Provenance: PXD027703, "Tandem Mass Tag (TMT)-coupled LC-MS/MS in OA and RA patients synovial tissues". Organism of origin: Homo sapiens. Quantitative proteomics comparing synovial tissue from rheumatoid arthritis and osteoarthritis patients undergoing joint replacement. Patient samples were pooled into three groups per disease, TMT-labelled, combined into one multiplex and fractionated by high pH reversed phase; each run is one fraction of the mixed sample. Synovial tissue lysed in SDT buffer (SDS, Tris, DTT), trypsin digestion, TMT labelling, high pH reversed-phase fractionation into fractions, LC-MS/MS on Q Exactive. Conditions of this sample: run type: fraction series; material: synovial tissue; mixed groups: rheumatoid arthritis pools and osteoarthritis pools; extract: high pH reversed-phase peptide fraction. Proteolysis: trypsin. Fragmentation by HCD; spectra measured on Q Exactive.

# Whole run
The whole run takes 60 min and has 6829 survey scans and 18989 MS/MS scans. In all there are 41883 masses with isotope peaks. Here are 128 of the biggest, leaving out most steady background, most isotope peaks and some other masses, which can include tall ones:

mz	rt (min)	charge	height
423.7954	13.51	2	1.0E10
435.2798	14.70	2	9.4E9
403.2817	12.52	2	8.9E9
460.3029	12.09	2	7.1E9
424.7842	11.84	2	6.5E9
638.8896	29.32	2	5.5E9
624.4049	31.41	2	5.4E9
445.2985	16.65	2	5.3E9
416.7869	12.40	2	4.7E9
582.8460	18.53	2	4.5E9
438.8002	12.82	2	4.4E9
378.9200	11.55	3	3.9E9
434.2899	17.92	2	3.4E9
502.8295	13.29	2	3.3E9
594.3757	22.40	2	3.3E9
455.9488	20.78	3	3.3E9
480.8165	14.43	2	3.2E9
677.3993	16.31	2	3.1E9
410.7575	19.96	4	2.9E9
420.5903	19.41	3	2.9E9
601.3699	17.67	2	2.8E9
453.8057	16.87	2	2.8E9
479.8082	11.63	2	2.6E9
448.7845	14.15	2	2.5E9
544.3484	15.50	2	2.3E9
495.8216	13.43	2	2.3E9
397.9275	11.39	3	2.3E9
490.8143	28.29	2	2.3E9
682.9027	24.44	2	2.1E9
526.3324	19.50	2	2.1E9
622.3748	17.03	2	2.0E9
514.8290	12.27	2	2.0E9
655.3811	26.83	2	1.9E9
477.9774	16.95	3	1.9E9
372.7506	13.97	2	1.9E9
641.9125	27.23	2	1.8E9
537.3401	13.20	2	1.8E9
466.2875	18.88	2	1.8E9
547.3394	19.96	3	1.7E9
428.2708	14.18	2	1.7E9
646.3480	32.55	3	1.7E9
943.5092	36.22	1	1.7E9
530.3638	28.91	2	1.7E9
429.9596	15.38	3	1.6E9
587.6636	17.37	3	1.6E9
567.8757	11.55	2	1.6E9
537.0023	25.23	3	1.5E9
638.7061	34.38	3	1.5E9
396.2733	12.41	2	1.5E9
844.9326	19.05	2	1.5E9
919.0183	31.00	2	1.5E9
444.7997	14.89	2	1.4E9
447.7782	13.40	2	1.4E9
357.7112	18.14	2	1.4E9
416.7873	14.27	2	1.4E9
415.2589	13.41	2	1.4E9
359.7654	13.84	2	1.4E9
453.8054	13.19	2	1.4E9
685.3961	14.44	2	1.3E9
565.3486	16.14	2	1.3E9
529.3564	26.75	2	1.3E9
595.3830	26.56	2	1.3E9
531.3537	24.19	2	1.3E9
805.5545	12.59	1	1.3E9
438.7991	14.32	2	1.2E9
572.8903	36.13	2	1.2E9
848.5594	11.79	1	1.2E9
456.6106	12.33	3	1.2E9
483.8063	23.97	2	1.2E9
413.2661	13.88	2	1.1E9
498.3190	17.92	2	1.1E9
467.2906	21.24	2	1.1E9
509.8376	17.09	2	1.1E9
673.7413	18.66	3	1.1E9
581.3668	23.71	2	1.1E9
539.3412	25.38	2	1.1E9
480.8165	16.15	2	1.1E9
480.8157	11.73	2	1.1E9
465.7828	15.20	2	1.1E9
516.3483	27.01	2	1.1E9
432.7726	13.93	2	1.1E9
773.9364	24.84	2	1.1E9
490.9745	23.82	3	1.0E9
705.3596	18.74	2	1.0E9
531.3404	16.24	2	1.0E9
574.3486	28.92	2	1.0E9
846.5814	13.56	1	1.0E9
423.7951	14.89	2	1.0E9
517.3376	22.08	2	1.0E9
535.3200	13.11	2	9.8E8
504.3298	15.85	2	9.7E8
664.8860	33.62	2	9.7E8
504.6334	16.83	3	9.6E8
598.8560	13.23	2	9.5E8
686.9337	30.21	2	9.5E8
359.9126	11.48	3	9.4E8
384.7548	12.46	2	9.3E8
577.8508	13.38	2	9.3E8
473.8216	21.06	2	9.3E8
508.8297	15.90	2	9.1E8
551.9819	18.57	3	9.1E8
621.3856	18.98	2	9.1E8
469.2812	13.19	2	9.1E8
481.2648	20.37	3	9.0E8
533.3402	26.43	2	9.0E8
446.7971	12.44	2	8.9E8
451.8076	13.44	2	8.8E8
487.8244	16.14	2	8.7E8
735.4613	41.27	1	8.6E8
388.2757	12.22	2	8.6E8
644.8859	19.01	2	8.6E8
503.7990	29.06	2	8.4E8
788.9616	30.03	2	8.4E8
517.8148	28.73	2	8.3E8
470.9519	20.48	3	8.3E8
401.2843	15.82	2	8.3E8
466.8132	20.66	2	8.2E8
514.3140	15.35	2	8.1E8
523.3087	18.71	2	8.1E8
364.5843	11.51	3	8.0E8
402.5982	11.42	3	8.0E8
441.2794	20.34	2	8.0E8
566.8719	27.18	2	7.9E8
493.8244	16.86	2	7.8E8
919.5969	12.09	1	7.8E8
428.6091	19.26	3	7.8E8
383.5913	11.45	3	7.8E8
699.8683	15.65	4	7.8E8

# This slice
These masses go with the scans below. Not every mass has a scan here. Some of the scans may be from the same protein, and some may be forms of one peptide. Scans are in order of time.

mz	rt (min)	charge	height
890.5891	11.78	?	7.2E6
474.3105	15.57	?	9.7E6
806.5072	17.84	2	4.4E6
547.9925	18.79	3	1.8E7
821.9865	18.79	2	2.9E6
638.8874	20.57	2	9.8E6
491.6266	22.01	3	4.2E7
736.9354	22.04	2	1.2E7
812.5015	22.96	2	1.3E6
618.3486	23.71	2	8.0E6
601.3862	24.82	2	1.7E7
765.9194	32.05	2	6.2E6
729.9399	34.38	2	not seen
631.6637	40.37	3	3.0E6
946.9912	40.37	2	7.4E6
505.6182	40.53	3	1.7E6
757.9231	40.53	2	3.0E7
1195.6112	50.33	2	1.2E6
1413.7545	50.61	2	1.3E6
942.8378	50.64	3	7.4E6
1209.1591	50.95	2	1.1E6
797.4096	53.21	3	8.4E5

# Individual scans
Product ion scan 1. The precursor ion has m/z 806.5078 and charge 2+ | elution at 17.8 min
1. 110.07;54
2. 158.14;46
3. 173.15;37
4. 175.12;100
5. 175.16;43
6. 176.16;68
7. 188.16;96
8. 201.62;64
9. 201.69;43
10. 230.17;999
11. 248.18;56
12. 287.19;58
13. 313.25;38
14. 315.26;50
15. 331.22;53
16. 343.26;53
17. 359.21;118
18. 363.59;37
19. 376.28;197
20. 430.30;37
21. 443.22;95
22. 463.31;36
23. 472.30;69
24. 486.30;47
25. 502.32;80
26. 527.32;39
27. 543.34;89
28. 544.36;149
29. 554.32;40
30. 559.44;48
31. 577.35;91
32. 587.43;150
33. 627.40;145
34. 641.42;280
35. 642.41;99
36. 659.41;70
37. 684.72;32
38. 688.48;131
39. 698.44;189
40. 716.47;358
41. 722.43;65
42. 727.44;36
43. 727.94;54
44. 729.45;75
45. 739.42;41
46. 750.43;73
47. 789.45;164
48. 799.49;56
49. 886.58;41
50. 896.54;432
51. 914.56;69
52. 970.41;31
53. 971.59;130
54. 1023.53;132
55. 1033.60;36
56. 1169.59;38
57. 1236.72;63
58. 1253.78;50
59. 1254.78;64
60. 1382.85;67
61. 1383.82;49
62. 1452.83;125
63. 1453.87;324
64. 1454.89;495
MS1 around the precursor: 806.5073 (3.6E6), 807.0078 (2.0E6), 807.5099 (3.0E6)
Peptide call: [+229.1629]-EK[+229.1629]PTGPPAK[+229.1629] (99%)
Source protein: Allograft inflammatory factor 1 (AIF1, P55008)
Fragment annotation: 230.17 -> cleaved tag; 331.22 -> a1; 359.21 -> b1; 376.28 -> y1; 486.30 -> b5²⁺; 544.36 -> y3; 627.40 -> y8²⁺; 641.42 -> y4; 688.48 -> a2; 698.44 -> y5; 716.47 -> b2; 799.49 -> y6; 886.58 -> a4; 896.54 -> y7; 914.56 -> b4; 971.59 -> b5; 1236.72 -> b8; 1253.78 -> y8; 1254.78 -> y8 isotope

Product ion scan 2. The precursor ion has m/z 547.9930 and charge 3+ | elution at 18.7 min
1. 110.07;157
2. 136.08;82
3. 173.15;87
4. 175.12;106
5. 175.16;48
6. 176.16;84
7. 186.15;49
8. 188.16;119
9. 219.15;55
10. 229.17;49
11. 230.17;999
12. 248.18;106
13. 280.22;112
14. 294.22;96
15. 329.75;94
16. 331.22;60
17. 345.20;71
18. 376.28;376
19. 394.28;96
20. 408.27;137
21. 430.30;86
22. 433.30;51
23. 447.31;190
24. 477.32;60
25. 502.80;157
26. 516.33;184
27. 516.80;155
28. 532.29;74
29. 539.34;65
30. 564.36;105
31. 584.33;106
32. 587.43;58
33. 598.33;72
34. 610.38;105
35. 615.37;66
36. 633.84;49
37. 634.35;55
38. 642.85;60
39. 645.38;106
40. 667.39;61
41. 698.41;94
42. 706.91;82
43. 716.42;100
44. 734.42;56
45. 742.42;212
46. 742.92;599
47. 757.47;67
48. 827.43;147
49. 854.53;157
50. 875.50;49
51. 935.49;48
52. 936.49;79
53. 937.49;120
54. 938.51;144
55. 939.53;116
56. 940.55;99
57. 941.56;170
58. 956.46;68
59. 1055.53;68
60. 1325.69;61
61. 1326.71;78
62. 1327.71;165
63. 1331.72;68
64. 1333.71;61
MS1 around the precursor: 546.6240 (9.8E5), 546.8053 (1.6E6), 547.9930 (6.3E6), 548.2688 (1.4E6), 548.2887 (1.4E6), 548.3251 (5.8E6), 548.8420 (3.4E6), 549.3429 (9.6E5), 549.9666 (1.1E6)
Peptide call: [+229.1629]-K[+229.1629]VEGC[+57.0215]YAK[+229.1629] (99%)
Source protein: Leukocyte surface antigen CD53 (CD53, P19397)
Fragment annotation: 136.08 -> Y immonium; 230.17 -> cleaved tag; 294.22 -> b1²⁺; 376.28 -> y1; 408.27 -> b3²⁺; 447.31 -> y2; 516.80 -> b5²⁺; 587.43 -> b1; 598.33 -> b6²⁺; 610.38 -> y3; 633.84 -> b7²⁺; 827.43 -> y5; 956.46 -> y6; 1055.53 -> y7

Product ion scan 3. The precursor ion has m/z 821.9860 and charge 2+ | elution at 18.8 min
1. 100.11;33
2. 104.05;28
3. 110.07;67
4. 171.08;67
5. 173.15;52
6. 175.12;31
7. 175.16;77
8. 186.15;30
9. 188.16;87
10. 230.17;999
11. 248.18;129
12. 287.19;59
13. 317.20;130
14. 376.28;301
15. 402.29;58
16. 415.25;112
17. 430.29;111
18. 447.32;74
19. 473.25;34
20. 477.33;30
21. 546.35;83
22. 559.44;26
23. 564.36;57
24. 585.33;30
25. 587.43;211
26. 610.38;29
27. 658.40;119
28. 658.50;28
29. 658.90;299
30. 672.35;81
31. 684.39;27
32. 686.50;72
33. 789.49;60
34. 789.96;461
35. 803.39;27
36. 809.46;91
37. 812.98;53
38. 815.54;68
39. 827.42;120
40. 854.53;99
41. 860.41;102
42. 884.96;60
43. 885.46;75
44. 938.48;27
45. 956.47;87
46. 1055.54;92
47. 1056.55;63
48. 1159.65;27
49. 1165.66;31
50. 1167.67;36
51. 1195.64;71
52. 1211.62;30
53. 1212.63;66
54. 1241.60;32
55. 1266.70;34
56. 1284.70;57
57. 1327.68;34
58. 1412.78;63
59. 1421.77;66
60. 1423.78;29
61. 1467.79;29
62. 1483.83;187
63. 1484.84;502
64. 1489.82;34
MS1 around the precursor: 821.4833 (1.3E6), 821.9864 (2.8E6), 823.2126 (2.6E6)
Peptide call: [+229.1629]-K[+229.1629]VEGC[+57.0215]YAK[+229.1629] picked at isotope +1 (99%)
Source protein: Leukocyte surface antigen CD53 (CD53, P19397)
Fragment annotation: 230.17 -> cleaved tag; 376.28 -> y1; 430.29 -> y2-NH3; 447.32 -> y2; 559.44 -> a1; 587.43 -> b1; 610.38 -> y3; 658.50 -> a2; 686.50 -> b2; 812.98 -> parent-NH3²⁺; 815.54 -> b3; 827.42 -> y5; 956.47 -> y6; 1055.54 -> y7; 1167.67 -> a6; 1195.64 -> b6; 1266.70 -> b7

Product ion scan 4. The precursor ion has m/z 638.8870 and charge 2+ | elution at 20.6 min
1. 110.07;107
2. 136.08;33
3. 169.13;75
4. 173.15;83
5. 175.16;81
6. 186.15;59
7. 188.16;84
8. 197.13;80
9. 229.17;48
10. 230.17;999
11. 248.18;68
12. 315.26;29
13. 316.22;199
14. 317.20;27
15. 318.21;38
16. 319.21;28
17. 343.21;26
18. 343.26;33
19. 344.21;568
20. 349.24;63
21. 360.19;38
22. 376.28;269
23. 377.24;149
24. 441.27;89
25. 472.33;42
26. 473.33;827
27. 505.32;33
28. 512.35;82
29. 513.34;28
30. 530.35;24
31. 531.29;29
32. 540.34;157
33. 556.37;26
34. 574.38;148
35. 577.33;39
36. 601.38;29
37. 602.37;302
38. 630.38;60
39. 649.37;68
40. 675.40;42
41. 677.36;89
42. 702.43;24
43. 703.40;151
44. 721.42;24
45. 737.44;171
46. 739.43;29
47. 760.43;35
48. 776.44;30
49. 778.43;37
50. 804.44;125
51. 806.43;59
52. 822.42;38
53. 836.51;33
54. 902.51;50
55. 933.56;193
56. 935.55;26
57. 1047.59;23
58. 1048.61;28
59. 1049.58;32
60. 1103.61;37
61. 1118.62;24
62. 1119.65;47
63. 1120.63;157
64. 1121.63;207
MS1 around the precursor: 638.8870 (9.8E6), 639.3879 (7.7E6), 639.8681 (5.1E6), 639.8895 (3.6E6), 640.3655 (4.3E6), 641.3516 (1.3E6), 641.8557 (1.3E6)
Peptide call: [+229.1629]-NPVYTPK[+229.1629] (99%)
Source protein: Ectonucleotide pyrophosphatase/phosphodiesterase family member 1 (ENPP1, P22413)
Fragment annotation: 136.08 -> Y immonium; 169.13 -> int(PV-CO); 197.13 -> int(PV); 230.17 -> cleaved tag; 316.22 -> a1; 344.21 -> b1; 360.19 -> int(PVY); 376.28 -> y1; 441.27 -> b2; 473.33 -> y2; 540.34 -> b3; 556.37 -> y3-H2O; 574.38 -> y3; 630.38 -> parent-NH3²⁺; 675.40 -> a4; 703.40 -> b4; 737.44 -> y4; 804.44 -> b5; 836.51 -> y5; 933.56 -> y6

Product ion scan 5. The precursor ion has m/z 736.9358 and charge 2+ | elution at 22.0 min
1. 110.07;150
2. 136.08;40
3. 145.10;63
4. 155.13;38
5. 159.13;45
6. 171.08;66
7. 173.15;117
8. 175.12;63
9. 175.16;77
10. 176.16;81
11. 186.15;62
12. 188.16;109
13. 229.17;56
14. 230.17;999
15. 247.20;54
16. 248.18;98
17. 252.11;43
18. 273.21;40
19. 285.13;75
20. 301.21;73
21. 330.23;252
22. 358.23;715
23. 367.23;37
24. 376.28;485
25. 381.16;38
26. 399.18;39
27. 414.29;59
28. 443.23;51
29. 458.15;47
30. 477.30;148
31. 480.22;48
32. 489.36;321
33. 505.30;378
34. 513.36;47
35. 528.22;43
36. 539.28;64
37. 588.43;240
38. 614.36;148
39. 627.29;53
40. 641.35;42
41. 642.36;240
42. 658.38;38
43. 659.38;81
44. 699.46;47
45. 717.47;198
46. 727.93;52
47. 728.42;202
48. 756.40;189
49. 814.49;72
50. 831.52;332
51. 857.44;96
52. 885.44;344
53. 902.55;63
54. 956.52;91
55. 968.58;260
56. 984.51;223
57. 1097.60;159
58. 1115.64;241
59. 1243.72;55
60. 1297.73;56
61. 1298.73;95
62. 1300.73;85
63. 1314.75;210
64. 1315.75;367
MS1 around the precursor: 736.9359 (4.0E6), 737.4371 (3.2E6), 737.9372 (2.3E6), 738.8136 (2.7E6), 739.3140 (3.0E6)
Peptide call: [+229.1629]-QFHNEVLK[+229.1629] (99%)
Source protein: Golgi-associated plant pathogenesis-related protein 1 (GLIPR2, Q9H4G4)
Fragment annotation: 110.07 -> H immonium; 230.17 -> cleaved tag; 252.11 -> int(HN); 285.13 -> int(FH); 330.23 -> a1; 358.23 -> b1; 376.28 -> y1; 381.16 -> int(HNE); 399.18 -> int(FHN); 443.23 -> b5²⁺; 477.30 -> a2; 480.22 -> int(HNEV); 489.36 -> y2; 505.30 -> b2; 528.22 -> int(FHNE); 588.43 -> y3; 614.36 -> a3; 642.36 -> b3; 699.46 -> y4-H2O; 717.47 -> y4; 727.93 -> parent-H2O²⁺; 728.42 -> parent-NH3²⁺; 756.40 -> b4; 814.49 -> y5-NH3; 831.52 -> y5; 857.44 -> a5; 885.44 -> b5; 956.52 -> a6; 968.58 -> y6; 984.51 -> b6; 1097.60 -> b7; 1115.64 -> y7

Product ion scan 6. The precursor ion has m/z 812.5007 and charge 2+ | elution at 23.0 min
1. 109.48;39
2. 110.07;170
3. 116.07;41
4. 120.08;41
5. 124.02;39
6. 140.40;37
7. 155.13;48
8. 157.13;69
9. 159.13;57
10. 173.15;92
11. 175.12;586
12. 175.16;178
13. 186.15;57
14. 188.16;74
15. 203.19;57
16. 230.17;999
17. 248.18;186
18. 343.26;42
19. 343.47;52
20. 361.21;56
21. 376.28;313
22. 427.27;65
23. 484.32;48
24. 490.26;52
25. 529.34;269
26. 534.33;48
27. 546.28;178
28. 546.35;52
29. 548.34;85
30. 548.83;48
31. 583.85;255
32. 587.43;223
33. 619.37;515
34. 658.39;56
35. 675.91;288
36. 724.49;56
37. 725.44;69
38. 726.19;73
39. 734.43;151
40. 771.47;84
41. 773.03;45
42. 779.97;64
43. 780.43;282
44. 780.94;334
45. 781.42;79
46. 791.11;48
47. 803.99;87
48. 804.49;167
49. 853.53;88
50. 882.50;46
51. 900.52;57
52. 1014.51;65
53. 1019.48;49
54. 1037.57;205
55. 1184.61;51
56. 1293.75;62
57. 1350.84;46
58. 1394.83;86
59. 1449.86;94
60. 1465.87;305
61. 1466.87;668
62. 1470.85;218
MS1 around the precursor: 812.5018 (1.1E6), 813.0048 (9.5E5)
Peptide call: [+229.1629]-K[+229.1629]HEIEAAIVR (99%)
Source protein: Cullin-3 (CUL3, Q13618)
Fragment annotation: 110.07 -> H immonium; 175.12 -> y1; 230.17 -> cleaved tag; 529.34 -> y5; 548.34 -> b5²⁺; 583.85 -> b6²⁺; 587.43 -> b1; 619.37 -> b7²⁺; 658.39 -> y6; 675.91 -> b8²⁺; 724.49 -> b2; 725.44 -> b9²⁺; 771.47 -> y7; 803.99 -> parent-NH3²⁺; 804.49 -> parent-NH3²⁺ isotope; 853.53 -> b3; 882.50 -> y8-H2O; 900.52 -> y8; 1037.57 -> y9; 1350.84 -> b8; 1449.86 -> b9

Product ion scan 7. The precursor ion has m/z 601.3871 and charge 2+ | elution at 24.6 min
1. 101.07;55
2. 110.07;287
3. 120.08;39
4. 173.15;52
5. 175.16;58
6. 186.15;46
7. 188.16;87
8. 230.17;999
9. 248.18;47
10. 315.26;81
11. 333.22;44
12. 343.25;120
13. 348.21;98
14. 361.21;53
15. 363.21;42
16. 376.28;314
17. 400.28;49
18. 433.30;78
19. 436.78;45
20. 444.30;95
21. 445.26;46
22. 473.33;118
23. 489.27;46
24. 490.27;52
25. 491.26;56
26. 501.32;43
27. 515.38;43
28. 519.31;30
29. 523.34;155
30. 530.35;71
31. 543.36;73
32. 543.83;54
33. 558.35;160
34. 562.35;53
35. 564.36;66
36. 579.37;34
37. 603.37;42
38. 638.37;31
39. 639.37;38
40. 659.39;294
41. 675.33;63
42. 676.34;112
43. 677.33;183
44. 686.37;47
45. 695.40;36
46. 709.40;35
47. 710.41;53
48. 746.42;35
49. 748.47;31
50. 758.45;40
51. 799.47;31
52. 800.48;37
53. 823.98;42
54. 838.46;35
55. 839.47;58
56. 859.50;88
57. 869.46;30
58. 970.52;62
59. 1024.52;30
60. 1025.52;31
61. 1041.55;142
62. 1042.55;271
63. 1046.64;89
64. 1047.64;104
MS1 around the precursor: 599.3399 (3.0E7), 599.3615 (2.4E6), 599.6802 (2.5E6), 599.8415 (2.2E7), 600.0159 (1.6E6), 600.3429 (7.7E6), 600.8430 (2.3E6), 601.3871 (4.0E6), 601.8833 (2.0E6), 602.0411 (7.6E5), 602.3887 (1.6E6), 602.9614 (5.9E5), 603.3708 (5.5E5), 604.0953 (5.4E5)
Peptide call: [+229.1629]-ITVPEGK[+229.1629] (85%) or [+229.1629]-LSIPEGK[+229.1629] (5%)
Source protein: Procollagen C-endopeptidase enhancer 2 (PCOLCE2, Q9UKZ9)
Fragment annotation for the first candidate: 230.17 -> cleaved tag; 315.26 -> a1; 343.25 -> b1; 376.28 -> y1; 433.30 -> y2; 444.30 -> b2; 515.38 -> a3; 543.36 -> b3; 562.35 -> y3; 659.39 -> y4; 758.45 -> y5; 859.50 -> y6

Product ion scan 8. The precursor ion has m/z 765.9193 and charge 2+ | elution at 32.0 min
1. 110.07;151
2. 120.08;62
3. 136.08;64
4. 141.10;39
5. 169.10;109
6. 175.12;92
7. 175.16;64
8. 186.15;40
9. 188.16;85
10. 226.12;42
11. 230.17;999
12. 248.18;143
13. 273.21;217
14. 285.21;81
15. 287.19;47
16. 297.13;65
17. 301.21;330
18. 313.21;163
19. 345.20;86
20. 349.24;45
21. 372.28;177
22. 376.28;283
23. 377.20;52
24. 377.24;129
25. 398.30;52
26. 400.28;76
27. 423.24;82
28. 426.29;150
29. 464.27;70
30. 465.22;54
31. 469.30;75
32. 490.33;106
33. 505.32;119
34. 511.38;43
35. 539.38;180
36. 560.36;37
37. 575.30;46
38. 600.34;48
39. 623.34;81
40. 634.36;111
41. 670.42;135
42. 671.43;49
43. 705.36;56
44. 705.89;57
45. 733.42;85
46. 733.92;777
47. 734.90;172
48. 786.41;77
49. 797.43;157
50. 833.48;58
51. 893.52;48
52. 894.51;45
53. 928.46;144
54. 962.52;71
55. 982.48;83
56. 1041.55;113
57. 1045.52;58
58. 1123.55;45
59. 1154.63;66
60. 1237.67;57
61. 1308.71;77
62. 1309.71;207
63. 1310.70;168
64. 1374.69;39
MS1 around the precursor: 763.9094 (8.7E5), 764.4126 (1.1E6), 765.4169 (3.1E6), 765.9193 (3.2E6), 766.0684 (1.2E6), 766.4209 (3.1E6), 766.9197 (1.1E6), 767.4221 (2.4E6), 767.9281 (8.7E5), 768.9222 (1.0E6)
Peptide call: [+229.1629]-M[+15.9949]ILMYEEK[+229.1629] (90%)
Source protein: Allograft inflammatory factor 1 (AIF1, P55008)
Fragment annotation: 136.08 -> Y immonium; 230.17 -> cleaved tag; 376.28 -> y1; 377.20 -> b1; 426.29 -> b2-CH4SO; 505.32 -> y2; 539.38 -> b3-CH4SO; 634.36 -> y3; 670.42 -> b4-CH4SO; 733.92 -> parent-CH4SO²⁺; 797.43 -> y4; 833.48 -> b5-CH4SO; 928.46 -> y5; 962.52 -> b6-CH4SO; 1041.55 -> y6; 1154.63 -> y7

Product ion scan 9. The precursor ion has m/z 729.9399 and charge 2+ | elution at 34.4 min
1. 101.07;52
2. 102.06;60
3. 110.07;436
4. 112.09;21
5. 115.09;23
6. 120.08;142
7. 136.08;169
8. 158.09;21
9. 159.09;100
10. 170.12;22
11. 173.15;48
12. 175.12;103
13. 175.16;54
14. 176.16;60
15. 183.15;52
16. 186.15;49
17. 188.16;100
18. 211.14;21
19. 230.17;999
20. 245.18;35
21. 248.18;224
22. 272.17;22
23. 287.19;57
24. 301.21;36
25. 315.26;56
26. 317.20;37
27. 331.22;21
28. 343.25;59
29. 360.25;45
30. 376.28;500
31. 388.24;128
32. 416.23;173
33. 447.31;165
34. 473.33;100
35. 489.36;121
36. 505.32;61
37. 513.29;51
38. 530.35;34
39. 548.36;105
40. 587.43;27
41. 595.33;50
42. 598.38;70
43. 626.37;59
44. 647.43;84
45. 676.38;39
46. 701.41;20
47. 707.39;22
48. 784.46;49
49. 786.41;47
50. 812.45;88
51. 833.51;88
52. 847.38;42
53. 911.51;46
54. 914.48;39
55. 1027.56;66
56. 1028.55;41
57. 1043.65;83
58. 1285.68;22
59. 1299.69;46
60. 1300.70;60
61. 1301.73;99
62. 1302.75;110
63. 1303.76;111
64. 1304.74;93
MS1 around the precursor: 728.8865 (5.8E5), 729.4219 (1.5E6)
Peptide call: [+229.1629]-GEPIWVTAK[+229.1629] (99%)
Source protein: Ectonucleotide pyrophosphatase/phosphodiesterase family member 1 (ENPP1, P22413)
Fragment annotation: 102.06 -> E immonium; 159.09 -> W immonium; 230.17 -> cleaved tag; 287.19 -> b1; 376.28 -> y1; 388.24 -> a2; 416.23 -> b2; 447.31 -> y2; 513.29 -> b3; 530.35 -> y3-H2O; 548.36 -> y3; 598.38 -> a4; 626.37 -> b4; 647.43 -> y4; 784.46 -> a5; 812.45 -> b5; 833.51 -> y5; 1043.65 -> y7

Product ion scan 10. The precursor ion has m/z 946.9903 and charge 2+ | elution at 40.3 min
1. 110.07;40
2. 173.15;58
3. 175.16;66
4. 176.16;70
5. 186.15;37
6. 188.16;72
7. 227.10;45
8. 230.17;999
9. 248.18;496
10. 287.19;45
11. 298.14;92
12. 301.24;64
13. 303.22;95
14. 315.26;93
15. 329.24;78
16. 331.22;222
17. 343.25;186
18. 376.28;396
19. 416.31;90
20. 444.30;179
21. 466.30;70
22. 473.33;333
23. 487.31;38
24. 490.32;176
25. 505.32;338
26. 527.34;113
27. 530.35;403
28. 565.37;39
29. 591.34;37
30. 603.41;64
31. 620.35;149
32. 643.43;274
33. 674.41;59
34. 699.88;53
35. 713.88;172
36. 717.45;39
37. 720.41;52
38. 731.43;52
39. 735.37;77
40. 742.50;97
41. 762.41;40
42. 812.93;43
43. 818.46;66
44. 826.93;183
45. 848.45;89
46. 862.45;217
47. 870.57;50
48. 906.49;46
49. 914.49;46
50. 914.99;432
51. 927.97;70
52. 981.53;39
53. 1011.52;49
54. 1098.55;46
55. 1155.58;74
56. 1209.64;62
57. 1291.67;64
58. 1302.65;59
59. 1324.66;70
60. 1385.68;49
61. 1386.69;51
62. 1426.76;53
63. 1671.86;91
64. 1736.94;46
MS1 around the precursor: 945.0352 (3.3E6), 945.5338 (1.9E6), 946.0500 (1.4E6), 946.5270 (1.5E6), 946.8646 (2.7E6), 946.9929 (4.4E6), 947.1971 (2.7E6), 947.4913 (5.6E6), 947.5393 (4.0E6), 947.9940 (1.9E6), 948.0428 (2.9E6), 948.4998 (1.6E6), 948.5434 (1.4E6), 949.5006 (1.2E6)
Peptide call: [+229.1629]-TLM[+15.9949]FGSYLDDEK[+229.1629] (99%)
Source protein: Alpha-1-acid glycoprotein 2 (ORM2, P19652)
Fragment annotation: 230.17 -> cleaved tag; 303.22 -> a1; 331.22 -> b1; 376.28 -> y1; 416.31 -> a2; 444.30 -> b2; 487.31 -> y2-H2O; 505.32 -> y2; 591.34 -> b3; 620.35 -> y3; 674.41 -> b4-CH4SO; 731.43 -> b5-CH4SO; 735.37 -> y4; 818.46 -> b6-CH4SO; 848.45 -> y5; 914.99 -> parent-CH4SO²⁺; 981.53 -> b7-CH4SO; 1011.52 -> y6; 1098.55 -> y7; 1155.58 -> y8; 1209.64 -> b9-CH4SO; 1302.65 -> y9; 1324.66 -> b10-CH4SO; 1385.68 -> y10-CH4SO; 1386.69 -> y10-CH4SO isotope

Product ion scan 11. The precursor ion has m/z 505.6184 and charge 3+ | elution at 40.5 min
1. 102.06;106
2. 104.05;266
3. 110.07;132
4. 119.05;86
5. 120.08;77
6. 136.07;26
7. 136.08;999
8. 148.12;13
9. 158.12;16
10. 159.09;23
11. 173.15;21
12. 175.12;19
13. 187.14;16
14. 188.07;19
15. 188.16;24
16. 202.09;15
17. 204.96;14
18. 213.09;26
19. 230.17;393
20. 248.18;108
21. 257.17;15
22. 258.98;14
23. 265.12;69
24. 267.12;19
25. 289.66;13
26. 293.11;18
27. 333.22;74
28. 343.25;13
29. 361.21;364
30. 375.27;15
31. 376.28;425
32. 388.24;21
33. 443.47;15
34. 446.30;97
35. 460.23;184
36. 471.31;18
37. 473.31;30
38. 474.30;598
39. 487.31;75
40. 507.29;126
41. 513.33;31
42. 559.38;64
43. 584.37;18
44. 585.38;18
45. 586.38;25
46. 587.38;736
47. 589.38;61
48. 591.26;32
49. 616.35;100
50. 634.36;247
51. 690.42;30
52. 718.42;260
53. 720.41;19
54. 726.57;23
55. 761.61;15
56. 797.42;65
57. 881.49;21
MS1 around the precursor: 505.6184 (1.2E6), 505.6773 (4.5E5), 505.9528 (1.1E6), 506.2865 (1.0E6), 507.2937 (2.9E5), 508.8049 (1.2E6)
Compared with scan 8, this peptide measures about 15.99 Da lighter. Shared peaks include that scan's y1, y3 and y4. Moved by the same mass: scan 8's b1 to 361.21.
Peptide call: [+229.1629]-MILMYEEK[+229.1629] (99%)
Source protein: Allograft inflammatory factor 1 (AIF1, P55008)
Fragment annotation: 102.06 -> E immonium; 104.05 -> M immonium; 136.08 -> Y immonium; 230.17 -> cleaved tag; 265.12 -> int(YE-CO); 293.11 -> int(YE); 333.22 -> a1; 361.21 -> b1; 376.28 -> y1; 446.30 -> a2; 474.30 -> b2; 487.31 -> y2-H2O; 559.38 -> a3; 587.38 -> b3; 616.35 -> y3-H2O; 634.36 -> y3; 690.42 -> a4; 718.42 -> b4; 797.42 -> y4; 881.49 -> b5

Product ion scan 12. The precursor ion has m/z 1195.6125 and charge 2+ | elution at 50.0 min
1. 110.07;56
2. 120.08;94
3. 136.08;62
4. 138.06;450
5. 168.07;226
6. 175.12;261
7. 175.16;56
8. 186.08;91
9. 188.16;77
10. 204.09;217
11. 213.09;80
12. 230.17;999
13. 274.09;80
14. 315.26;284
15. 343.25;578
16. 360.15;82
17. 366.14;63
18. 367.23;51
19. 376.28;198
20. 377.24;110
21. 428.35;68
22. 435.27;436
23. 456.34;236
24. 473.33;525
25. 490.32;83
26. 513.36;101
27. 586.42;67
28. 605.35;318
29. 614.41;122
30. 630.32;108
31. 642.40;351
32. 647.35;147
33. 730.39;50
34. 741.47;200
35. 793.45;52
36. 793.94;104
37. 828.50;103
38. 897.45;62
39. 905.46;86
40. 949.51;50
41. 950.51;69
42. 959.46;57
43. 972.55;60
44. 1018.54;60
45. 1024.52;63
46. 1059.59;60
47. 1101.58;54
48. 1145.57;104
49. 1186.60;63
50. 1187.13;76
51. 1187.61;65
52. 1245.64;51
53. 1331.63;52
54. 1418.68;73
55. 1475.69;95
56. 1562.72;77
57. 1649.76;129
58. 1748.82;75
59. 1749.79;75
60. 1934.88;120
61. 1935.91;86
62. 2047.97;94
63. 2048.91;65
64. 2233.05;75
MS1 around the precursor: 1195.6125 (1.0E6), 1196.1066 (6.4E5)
Peptide call: [+229.1629]-LIGEVSSGSGETFSYPDFLR (99%)
Source protein: Allograft inflammatory factor 1 (AIF1, P55008)
Fragment annotation: 120.08 -> F immonium; 136.08 -> Y immonium; 175.12 -> y1; 213.09 -> int(PD); 230.17 -> cleaved tag; 315.26 -> a1; 343.25 -> b1; 360.15 -> int(PDF); 428.35 -> a2; 435.27 -> y3; 456.34 -> b2; 513.36 -> b3; 614.41 -> a4; 630.32 -> y5-NH3; 642.40 -> b4; 647.35 -> y5; 741.47 -> b5; 828.50 -> b6; 897.45 -> y7; 972.55 -> b8; 1059.59 -> b9; 1145.57 -> y9; 1186.60 -> parent-H2O²⁺; 1245.64 -> b11; 1331.63 -> y11; 1418.68 -> y12; 1475.69 -> y13; 1562.72 -> y14; 1649.76 -> y15; 1748.82 -> y16; 1934.88 -> y18; 2047.97 -> y19
Probably mixed in: [+229.1629]-FLDGNELTLADC[+57.0215]NLLPK[+229.1629] [z=2] - 376.28 -> y1; 473.33 -> y2; 490.32 -> b2; 586.42 -> y3; 605.35 -> b3; 905.46 -> b6; 1018.54 -> b7

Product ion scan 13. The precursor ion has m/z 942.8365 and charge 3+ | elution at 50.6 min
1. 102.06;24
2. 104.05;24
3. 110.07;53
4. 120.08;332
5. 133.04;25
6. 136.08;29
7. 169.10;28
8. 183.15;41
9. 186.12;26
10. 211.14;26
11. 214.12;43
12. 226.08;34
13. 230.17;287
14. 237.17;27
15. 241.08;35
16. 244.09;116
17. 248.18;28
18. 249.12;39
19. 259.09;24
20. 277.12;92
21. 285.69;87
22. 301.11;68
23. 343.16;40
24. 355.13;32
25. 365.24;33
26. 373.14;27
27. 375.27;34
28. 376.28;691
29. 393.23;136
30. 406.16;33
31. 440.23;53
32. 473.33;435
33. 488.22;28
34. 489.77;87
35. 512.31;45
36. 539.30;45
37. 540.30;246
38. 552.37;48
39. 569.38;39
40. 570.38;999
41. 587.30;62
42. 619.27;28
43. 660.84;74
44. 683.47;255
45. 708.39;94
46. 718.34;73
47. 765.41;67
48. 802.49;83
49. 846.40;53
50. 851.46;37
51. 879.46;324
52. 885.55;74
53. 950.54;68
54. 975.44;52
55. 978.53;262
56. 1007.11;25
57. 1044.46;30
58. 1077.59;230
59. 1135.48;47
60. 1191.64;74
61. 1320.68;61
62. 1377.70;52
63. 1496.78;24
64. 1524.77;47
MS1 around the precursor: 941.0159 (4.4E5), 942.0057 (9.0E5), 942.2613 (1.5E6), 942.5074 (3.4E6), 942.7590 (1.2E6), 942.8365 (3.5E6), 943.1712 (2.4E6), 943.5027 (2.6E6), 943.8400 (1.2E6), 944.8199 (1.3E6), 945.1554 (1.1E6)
Peptide call: [+229.1629]-YFPAGNVVNEGFFEENVLPPK[+229.1629] picked at isotope +1 (95%)
Source protein: Golgi-associated plant pathogenesis-related protein 1 (GLIPR2, Q9H4G4)
Fragment annotation: 102.06 -> E immonium; 120.08 -> F immonium; 136.08 -> Y immonium; 169.10 -> int(PA); 183.15 -> int(LP-CO); 186.12 -> int(NV-CO); 211.14 -> int(LP); 214.12 -> int(NV); 226.08 -> int(NE-H2O); 230.17 -> cleaved tag; 237.17 -> y2²⁺; 241.08 -> int(EE-H2O); 244.09 -> int(NE); 249.12 -> int(FE-CO); 259.09 -> int(EE); 277.12 -> int(FE); 285.69 -> y3²⁺; 301.11 -> int(NEG); 343.16 -> int(VNE); 355.13 -> int(EEN-H2O); 365.24 -> a1; 373.14 -> int(EEN); 376.28 -> y1; 393.23 -> b1; 406.16 -> int(FEE); 473.33 -> y2; 512.31 -> a2; 540.30 -> b2; 552.37 -> y3-H2O; 570.38 -> y3; 683.47 -> y4; 708.39 -> b4; 765.41 -> b5; 851.46 -> a6; 879.46 -> b6; 950.54 -> a7; 978.53 -> b7; 1077.59 -> b8; 1191.64 -> b9; 1320.68 -> b10; 1377.70 -> b11; 1496.78 -> a12; 1524.77 -> b12

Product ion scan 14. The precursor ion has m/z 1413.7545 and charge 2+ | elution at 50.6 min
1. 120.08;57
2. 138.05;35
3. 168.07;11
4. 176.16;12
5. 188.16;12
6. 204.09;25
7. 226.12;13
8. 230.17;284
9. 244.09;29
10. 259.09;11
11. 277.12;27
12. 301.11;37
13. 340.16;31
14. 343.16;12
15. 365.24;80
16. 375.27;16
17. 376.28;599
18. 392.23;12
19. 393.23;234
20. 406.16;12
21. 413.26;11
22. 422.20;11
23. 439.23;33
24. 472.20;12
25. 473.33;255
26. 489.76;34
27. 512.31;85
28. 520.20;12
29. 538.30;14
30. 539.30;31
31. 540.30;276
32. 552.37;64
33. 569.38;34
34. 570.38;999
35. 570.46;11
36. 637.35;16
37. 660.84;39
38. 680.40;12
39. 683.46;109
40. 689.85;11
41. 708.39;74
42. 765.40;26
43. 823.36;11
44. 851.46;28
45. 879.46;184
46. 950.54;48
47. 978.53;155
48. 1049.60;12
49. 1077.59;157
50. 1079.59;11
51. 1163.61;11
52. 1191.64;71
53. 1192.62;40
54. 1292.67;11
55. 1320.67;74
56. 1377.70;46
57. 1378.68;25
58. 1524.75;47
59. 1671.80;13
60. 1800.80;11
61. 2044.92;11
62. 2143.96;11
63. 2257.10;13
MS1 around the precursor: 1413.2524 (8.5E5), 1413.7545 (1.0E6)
Peptide call: [+229.1629]-YFPAGNVVNEGFFEENVLPPK[+229.1629] picked at isotope +1 (65%) or [+229.1629]-YFPAGNVVNEGFFEEN[+0.9840]VLPPK[+229.1629] (35%)
Source protein: Golgi-associated plant pathogenesis-related protein 1 (GLIPR2, Q9H4G4)
Fragment annotation for the first candidate: 120.08 -> F immonium; 226.12 -> int(PAG); 230.17 -> cleaved tag; 244.09 -> int(NE); 259.09 -> int(EE); 277.12 -> int(FE); 301.11 -> int(NEG); 340.16 -> int(PAGN); 343.16 -> int(VNE); 365.24 -> a1; 376.28 -> y1; 393.23 -> b1; 406.16 -> int(FEE); 439.23 -> int(PAGNV); 472.20 -> int(EENV); 473.33 -> y2; 512.31 -> a2; 520.20 -> int(FEEN); 538.30 -> int(PAGNVV); 539.30 -> int(PAGNVV) isotope; 540.30 -> b2; 552.37 -> y3-H2O; 570.38 -> y3; 637.35 -> b3; 680.40 -> a4; 683.46 -> y4; 708.39 -> b4; 851.46 -> a6; 879.46 -> b6; 978.53 -> b7; 1049.60 -> a8; 1077.59 -> b8; 1191.64 -> b9; 1320.67 -> b10; 1377.70 -> b11

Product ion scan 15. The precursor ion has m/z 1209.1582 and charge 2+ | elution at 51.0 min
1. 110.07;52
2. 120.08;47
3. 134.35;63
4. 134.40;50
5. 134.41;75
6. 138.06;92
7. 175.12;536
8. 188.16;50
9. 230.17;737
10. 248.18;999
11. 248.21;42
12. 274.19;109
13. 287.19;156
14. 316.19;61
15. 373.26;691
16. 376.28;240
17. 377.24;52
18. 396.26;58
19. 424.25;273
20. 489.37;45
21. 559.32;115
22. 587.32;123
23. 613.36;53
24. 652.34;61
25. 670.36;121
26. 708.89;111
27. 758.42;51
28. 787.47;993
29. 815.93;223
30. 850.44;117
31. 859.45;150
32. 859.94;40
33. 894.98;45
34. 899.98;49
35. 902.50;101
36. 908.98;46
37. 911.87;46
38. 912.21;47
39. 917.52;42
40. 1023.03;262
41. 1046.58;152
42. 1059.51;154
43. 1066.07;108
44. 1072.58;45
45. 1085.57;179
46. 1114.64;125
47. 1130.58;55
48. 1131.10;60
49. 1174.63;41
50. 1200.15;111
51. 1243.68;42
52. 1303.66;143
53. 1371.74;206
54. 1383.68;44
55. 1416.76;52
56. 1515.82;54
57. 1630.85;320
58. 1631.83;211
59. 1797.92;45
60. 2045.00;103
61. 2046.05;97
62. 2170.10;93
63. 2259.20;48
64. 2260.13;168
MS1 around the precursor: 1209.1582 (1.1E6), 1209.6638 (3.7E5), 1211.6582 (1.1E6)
Peptide call: not identified

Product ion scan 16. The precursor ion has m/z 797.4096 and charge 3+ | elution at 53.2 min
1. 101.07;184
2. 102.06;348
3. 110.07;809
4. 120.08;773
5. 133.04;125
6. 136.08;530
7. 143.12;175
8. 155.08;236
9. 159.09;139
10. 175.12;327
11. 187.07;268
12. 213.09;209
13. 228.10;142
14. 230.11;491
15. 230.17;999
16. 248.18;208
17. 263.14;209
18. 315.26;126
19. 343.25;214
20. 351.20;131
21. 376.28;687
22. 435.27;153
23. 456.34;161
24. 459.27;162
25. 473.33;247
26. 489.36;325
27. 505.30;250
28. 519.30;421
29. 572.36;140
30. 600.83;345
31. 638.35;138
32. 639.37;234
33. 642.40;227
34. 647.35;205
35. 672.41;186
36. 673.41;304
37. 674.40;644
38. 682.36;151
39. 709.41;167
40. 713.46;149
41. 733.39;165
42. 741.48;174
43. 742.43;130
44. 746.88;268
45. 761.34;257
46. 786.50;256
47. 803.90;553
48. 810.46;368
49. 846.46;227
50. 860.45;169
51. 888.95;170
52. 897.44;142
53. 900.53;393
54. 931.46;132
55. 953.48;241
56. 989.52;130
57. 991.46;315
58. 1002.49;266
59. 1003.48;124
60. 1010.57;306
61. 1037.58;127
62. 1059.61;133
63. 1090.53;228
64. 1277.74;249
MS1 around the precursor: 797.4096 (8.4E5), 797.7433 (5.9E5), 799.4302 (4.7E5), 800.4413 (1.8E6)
The same neutral mass as scan 12, at another charge, but 3 min later. Recurring here: that scan's b1, b2, b4, b5, y1, y3, y5 and y7.
Peptide call: [+229.1629]-LIGEVSSGSGETFSYPDFLR (90%)
Source protein: Allograft inflammatory factor 1 (AIF1, P55008)
Fragment annotation: 102.06 -> E immonium; 120.08 -> F immonium; 136.08 -> Y immonium; 175.12 -> y1; 230.17 -> cleaved tag; 315.26 -> a1; 343.25 -> b1; 435.27 -> y3; 456.34 -> b2; 642.40 -> b4; 647.35 -> y5; 741.48 -> b5; 897.44 -> y7

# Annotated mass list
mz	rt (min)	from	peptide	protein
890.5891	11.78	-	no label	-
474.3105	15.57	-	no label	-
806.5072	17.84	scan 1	[+229.1629]-EK[+229.1629]PTGPPAK[+229.1629]	AIF1
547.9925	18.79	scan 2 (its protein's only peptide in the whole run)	[+229.1629]-K[+229.1629]VEGC[+57.0215]YAK[+229.1629]	CD53 (rests on one peptide)
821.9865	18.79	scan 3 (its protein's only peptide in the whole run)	[+229.1629]-K[+229.1629]VEGC[+57.0215]YAK[+229.1629] picked at isotope +1	CD53 (rests on one peptide)
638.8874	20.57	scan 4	[+229.1629]-NPVYTPK[+229.1629]	ENPP1
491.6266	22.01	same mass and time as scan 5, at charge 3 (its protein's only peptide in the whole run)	[+229.1629]-QFHNEVLK[+229.1629]	GLIPR2 (rests on one peptide)
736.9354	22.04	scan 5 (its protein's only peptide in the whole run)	[+229.1629]-QFHNEVLK[+229.1629]	GLIPR2 (rests on one peptide)
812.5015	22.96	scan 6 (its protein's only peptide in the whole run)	[+229.1629]-K[+229.1629]HEIEAAIVR	CUL3 (rests on one peptide)
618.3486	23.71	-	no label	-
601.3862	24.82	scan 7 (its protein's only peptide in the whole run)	[+229.1629]-ITVPEGK[+229.1629]	PCOLCE2 (rests on one peptide)
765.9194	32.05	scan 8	[+229.1629]-M[+15.9949]ILMYEEK[+229.1629]	AIF1
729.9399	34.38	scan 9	[+229.1629]-GEPIWVTAK[+229.1629]	ENPP1
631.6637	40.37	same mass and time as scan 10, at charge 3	[+229.1629]-TLM[+15.9949]FGSYLDDEK[+229.1629]	ORM2
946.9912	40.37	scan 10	[+229.1629]-TLM[+15.9949]FGSYLDDEK[+229.1629]	ORM2
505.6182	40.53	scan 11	[+229.1629]-MILMYEEK[+229.1629]	AIF1
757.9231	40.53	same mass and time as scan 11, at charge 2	[+229.1629]-MILMYEEK[+229.1629]	AIF1
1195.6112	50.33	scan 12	[+229.1629]-LIGEVSSGSGETFSYPDFLR	AIF1
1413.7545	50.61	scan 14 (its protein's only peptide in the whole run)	[+229.1629]-YFPAGNVVNEGFFEENVLPPK[+229.1629] picked at isotope +1 (uncertain)	GLIPR2 (rests on one peptide)
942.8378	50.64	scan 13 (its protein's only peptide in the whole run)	[+229.1629]-YFPAGNVVNEGFFEENVLPPK[+229.1629] picked at isotope +1	GLIPR2 (rests on one peptide)
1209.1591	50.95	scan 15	no label	-
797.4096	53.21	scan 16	[+229.1629]-LIGEVSSGSGETFSYPDFLR	AIF1

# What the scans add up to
- Scans 1, 8, 11, 12 and 16: 3 peptides of Allograft inflammatory factor 1 (AIF1, P55008). These scans cover residues 89-108, 120-127 and 132-140 of its 147 residues.
- Scans 4 and 9: 2 peptides of Ectonucleotide pyrophosphatase/phosphodiesterase family member 1 (ENPP1, P22413). These scans cover residues 303-311 and 597-603 of its 925 residues.
- Scans 5, 13 and 14: 2 peptides of Golgi-associated plant pathogenesis-related protein 1 (GLIPR2, Q9H4G4). These scans cover residues 8-15 and 133-153 of its 154 residues.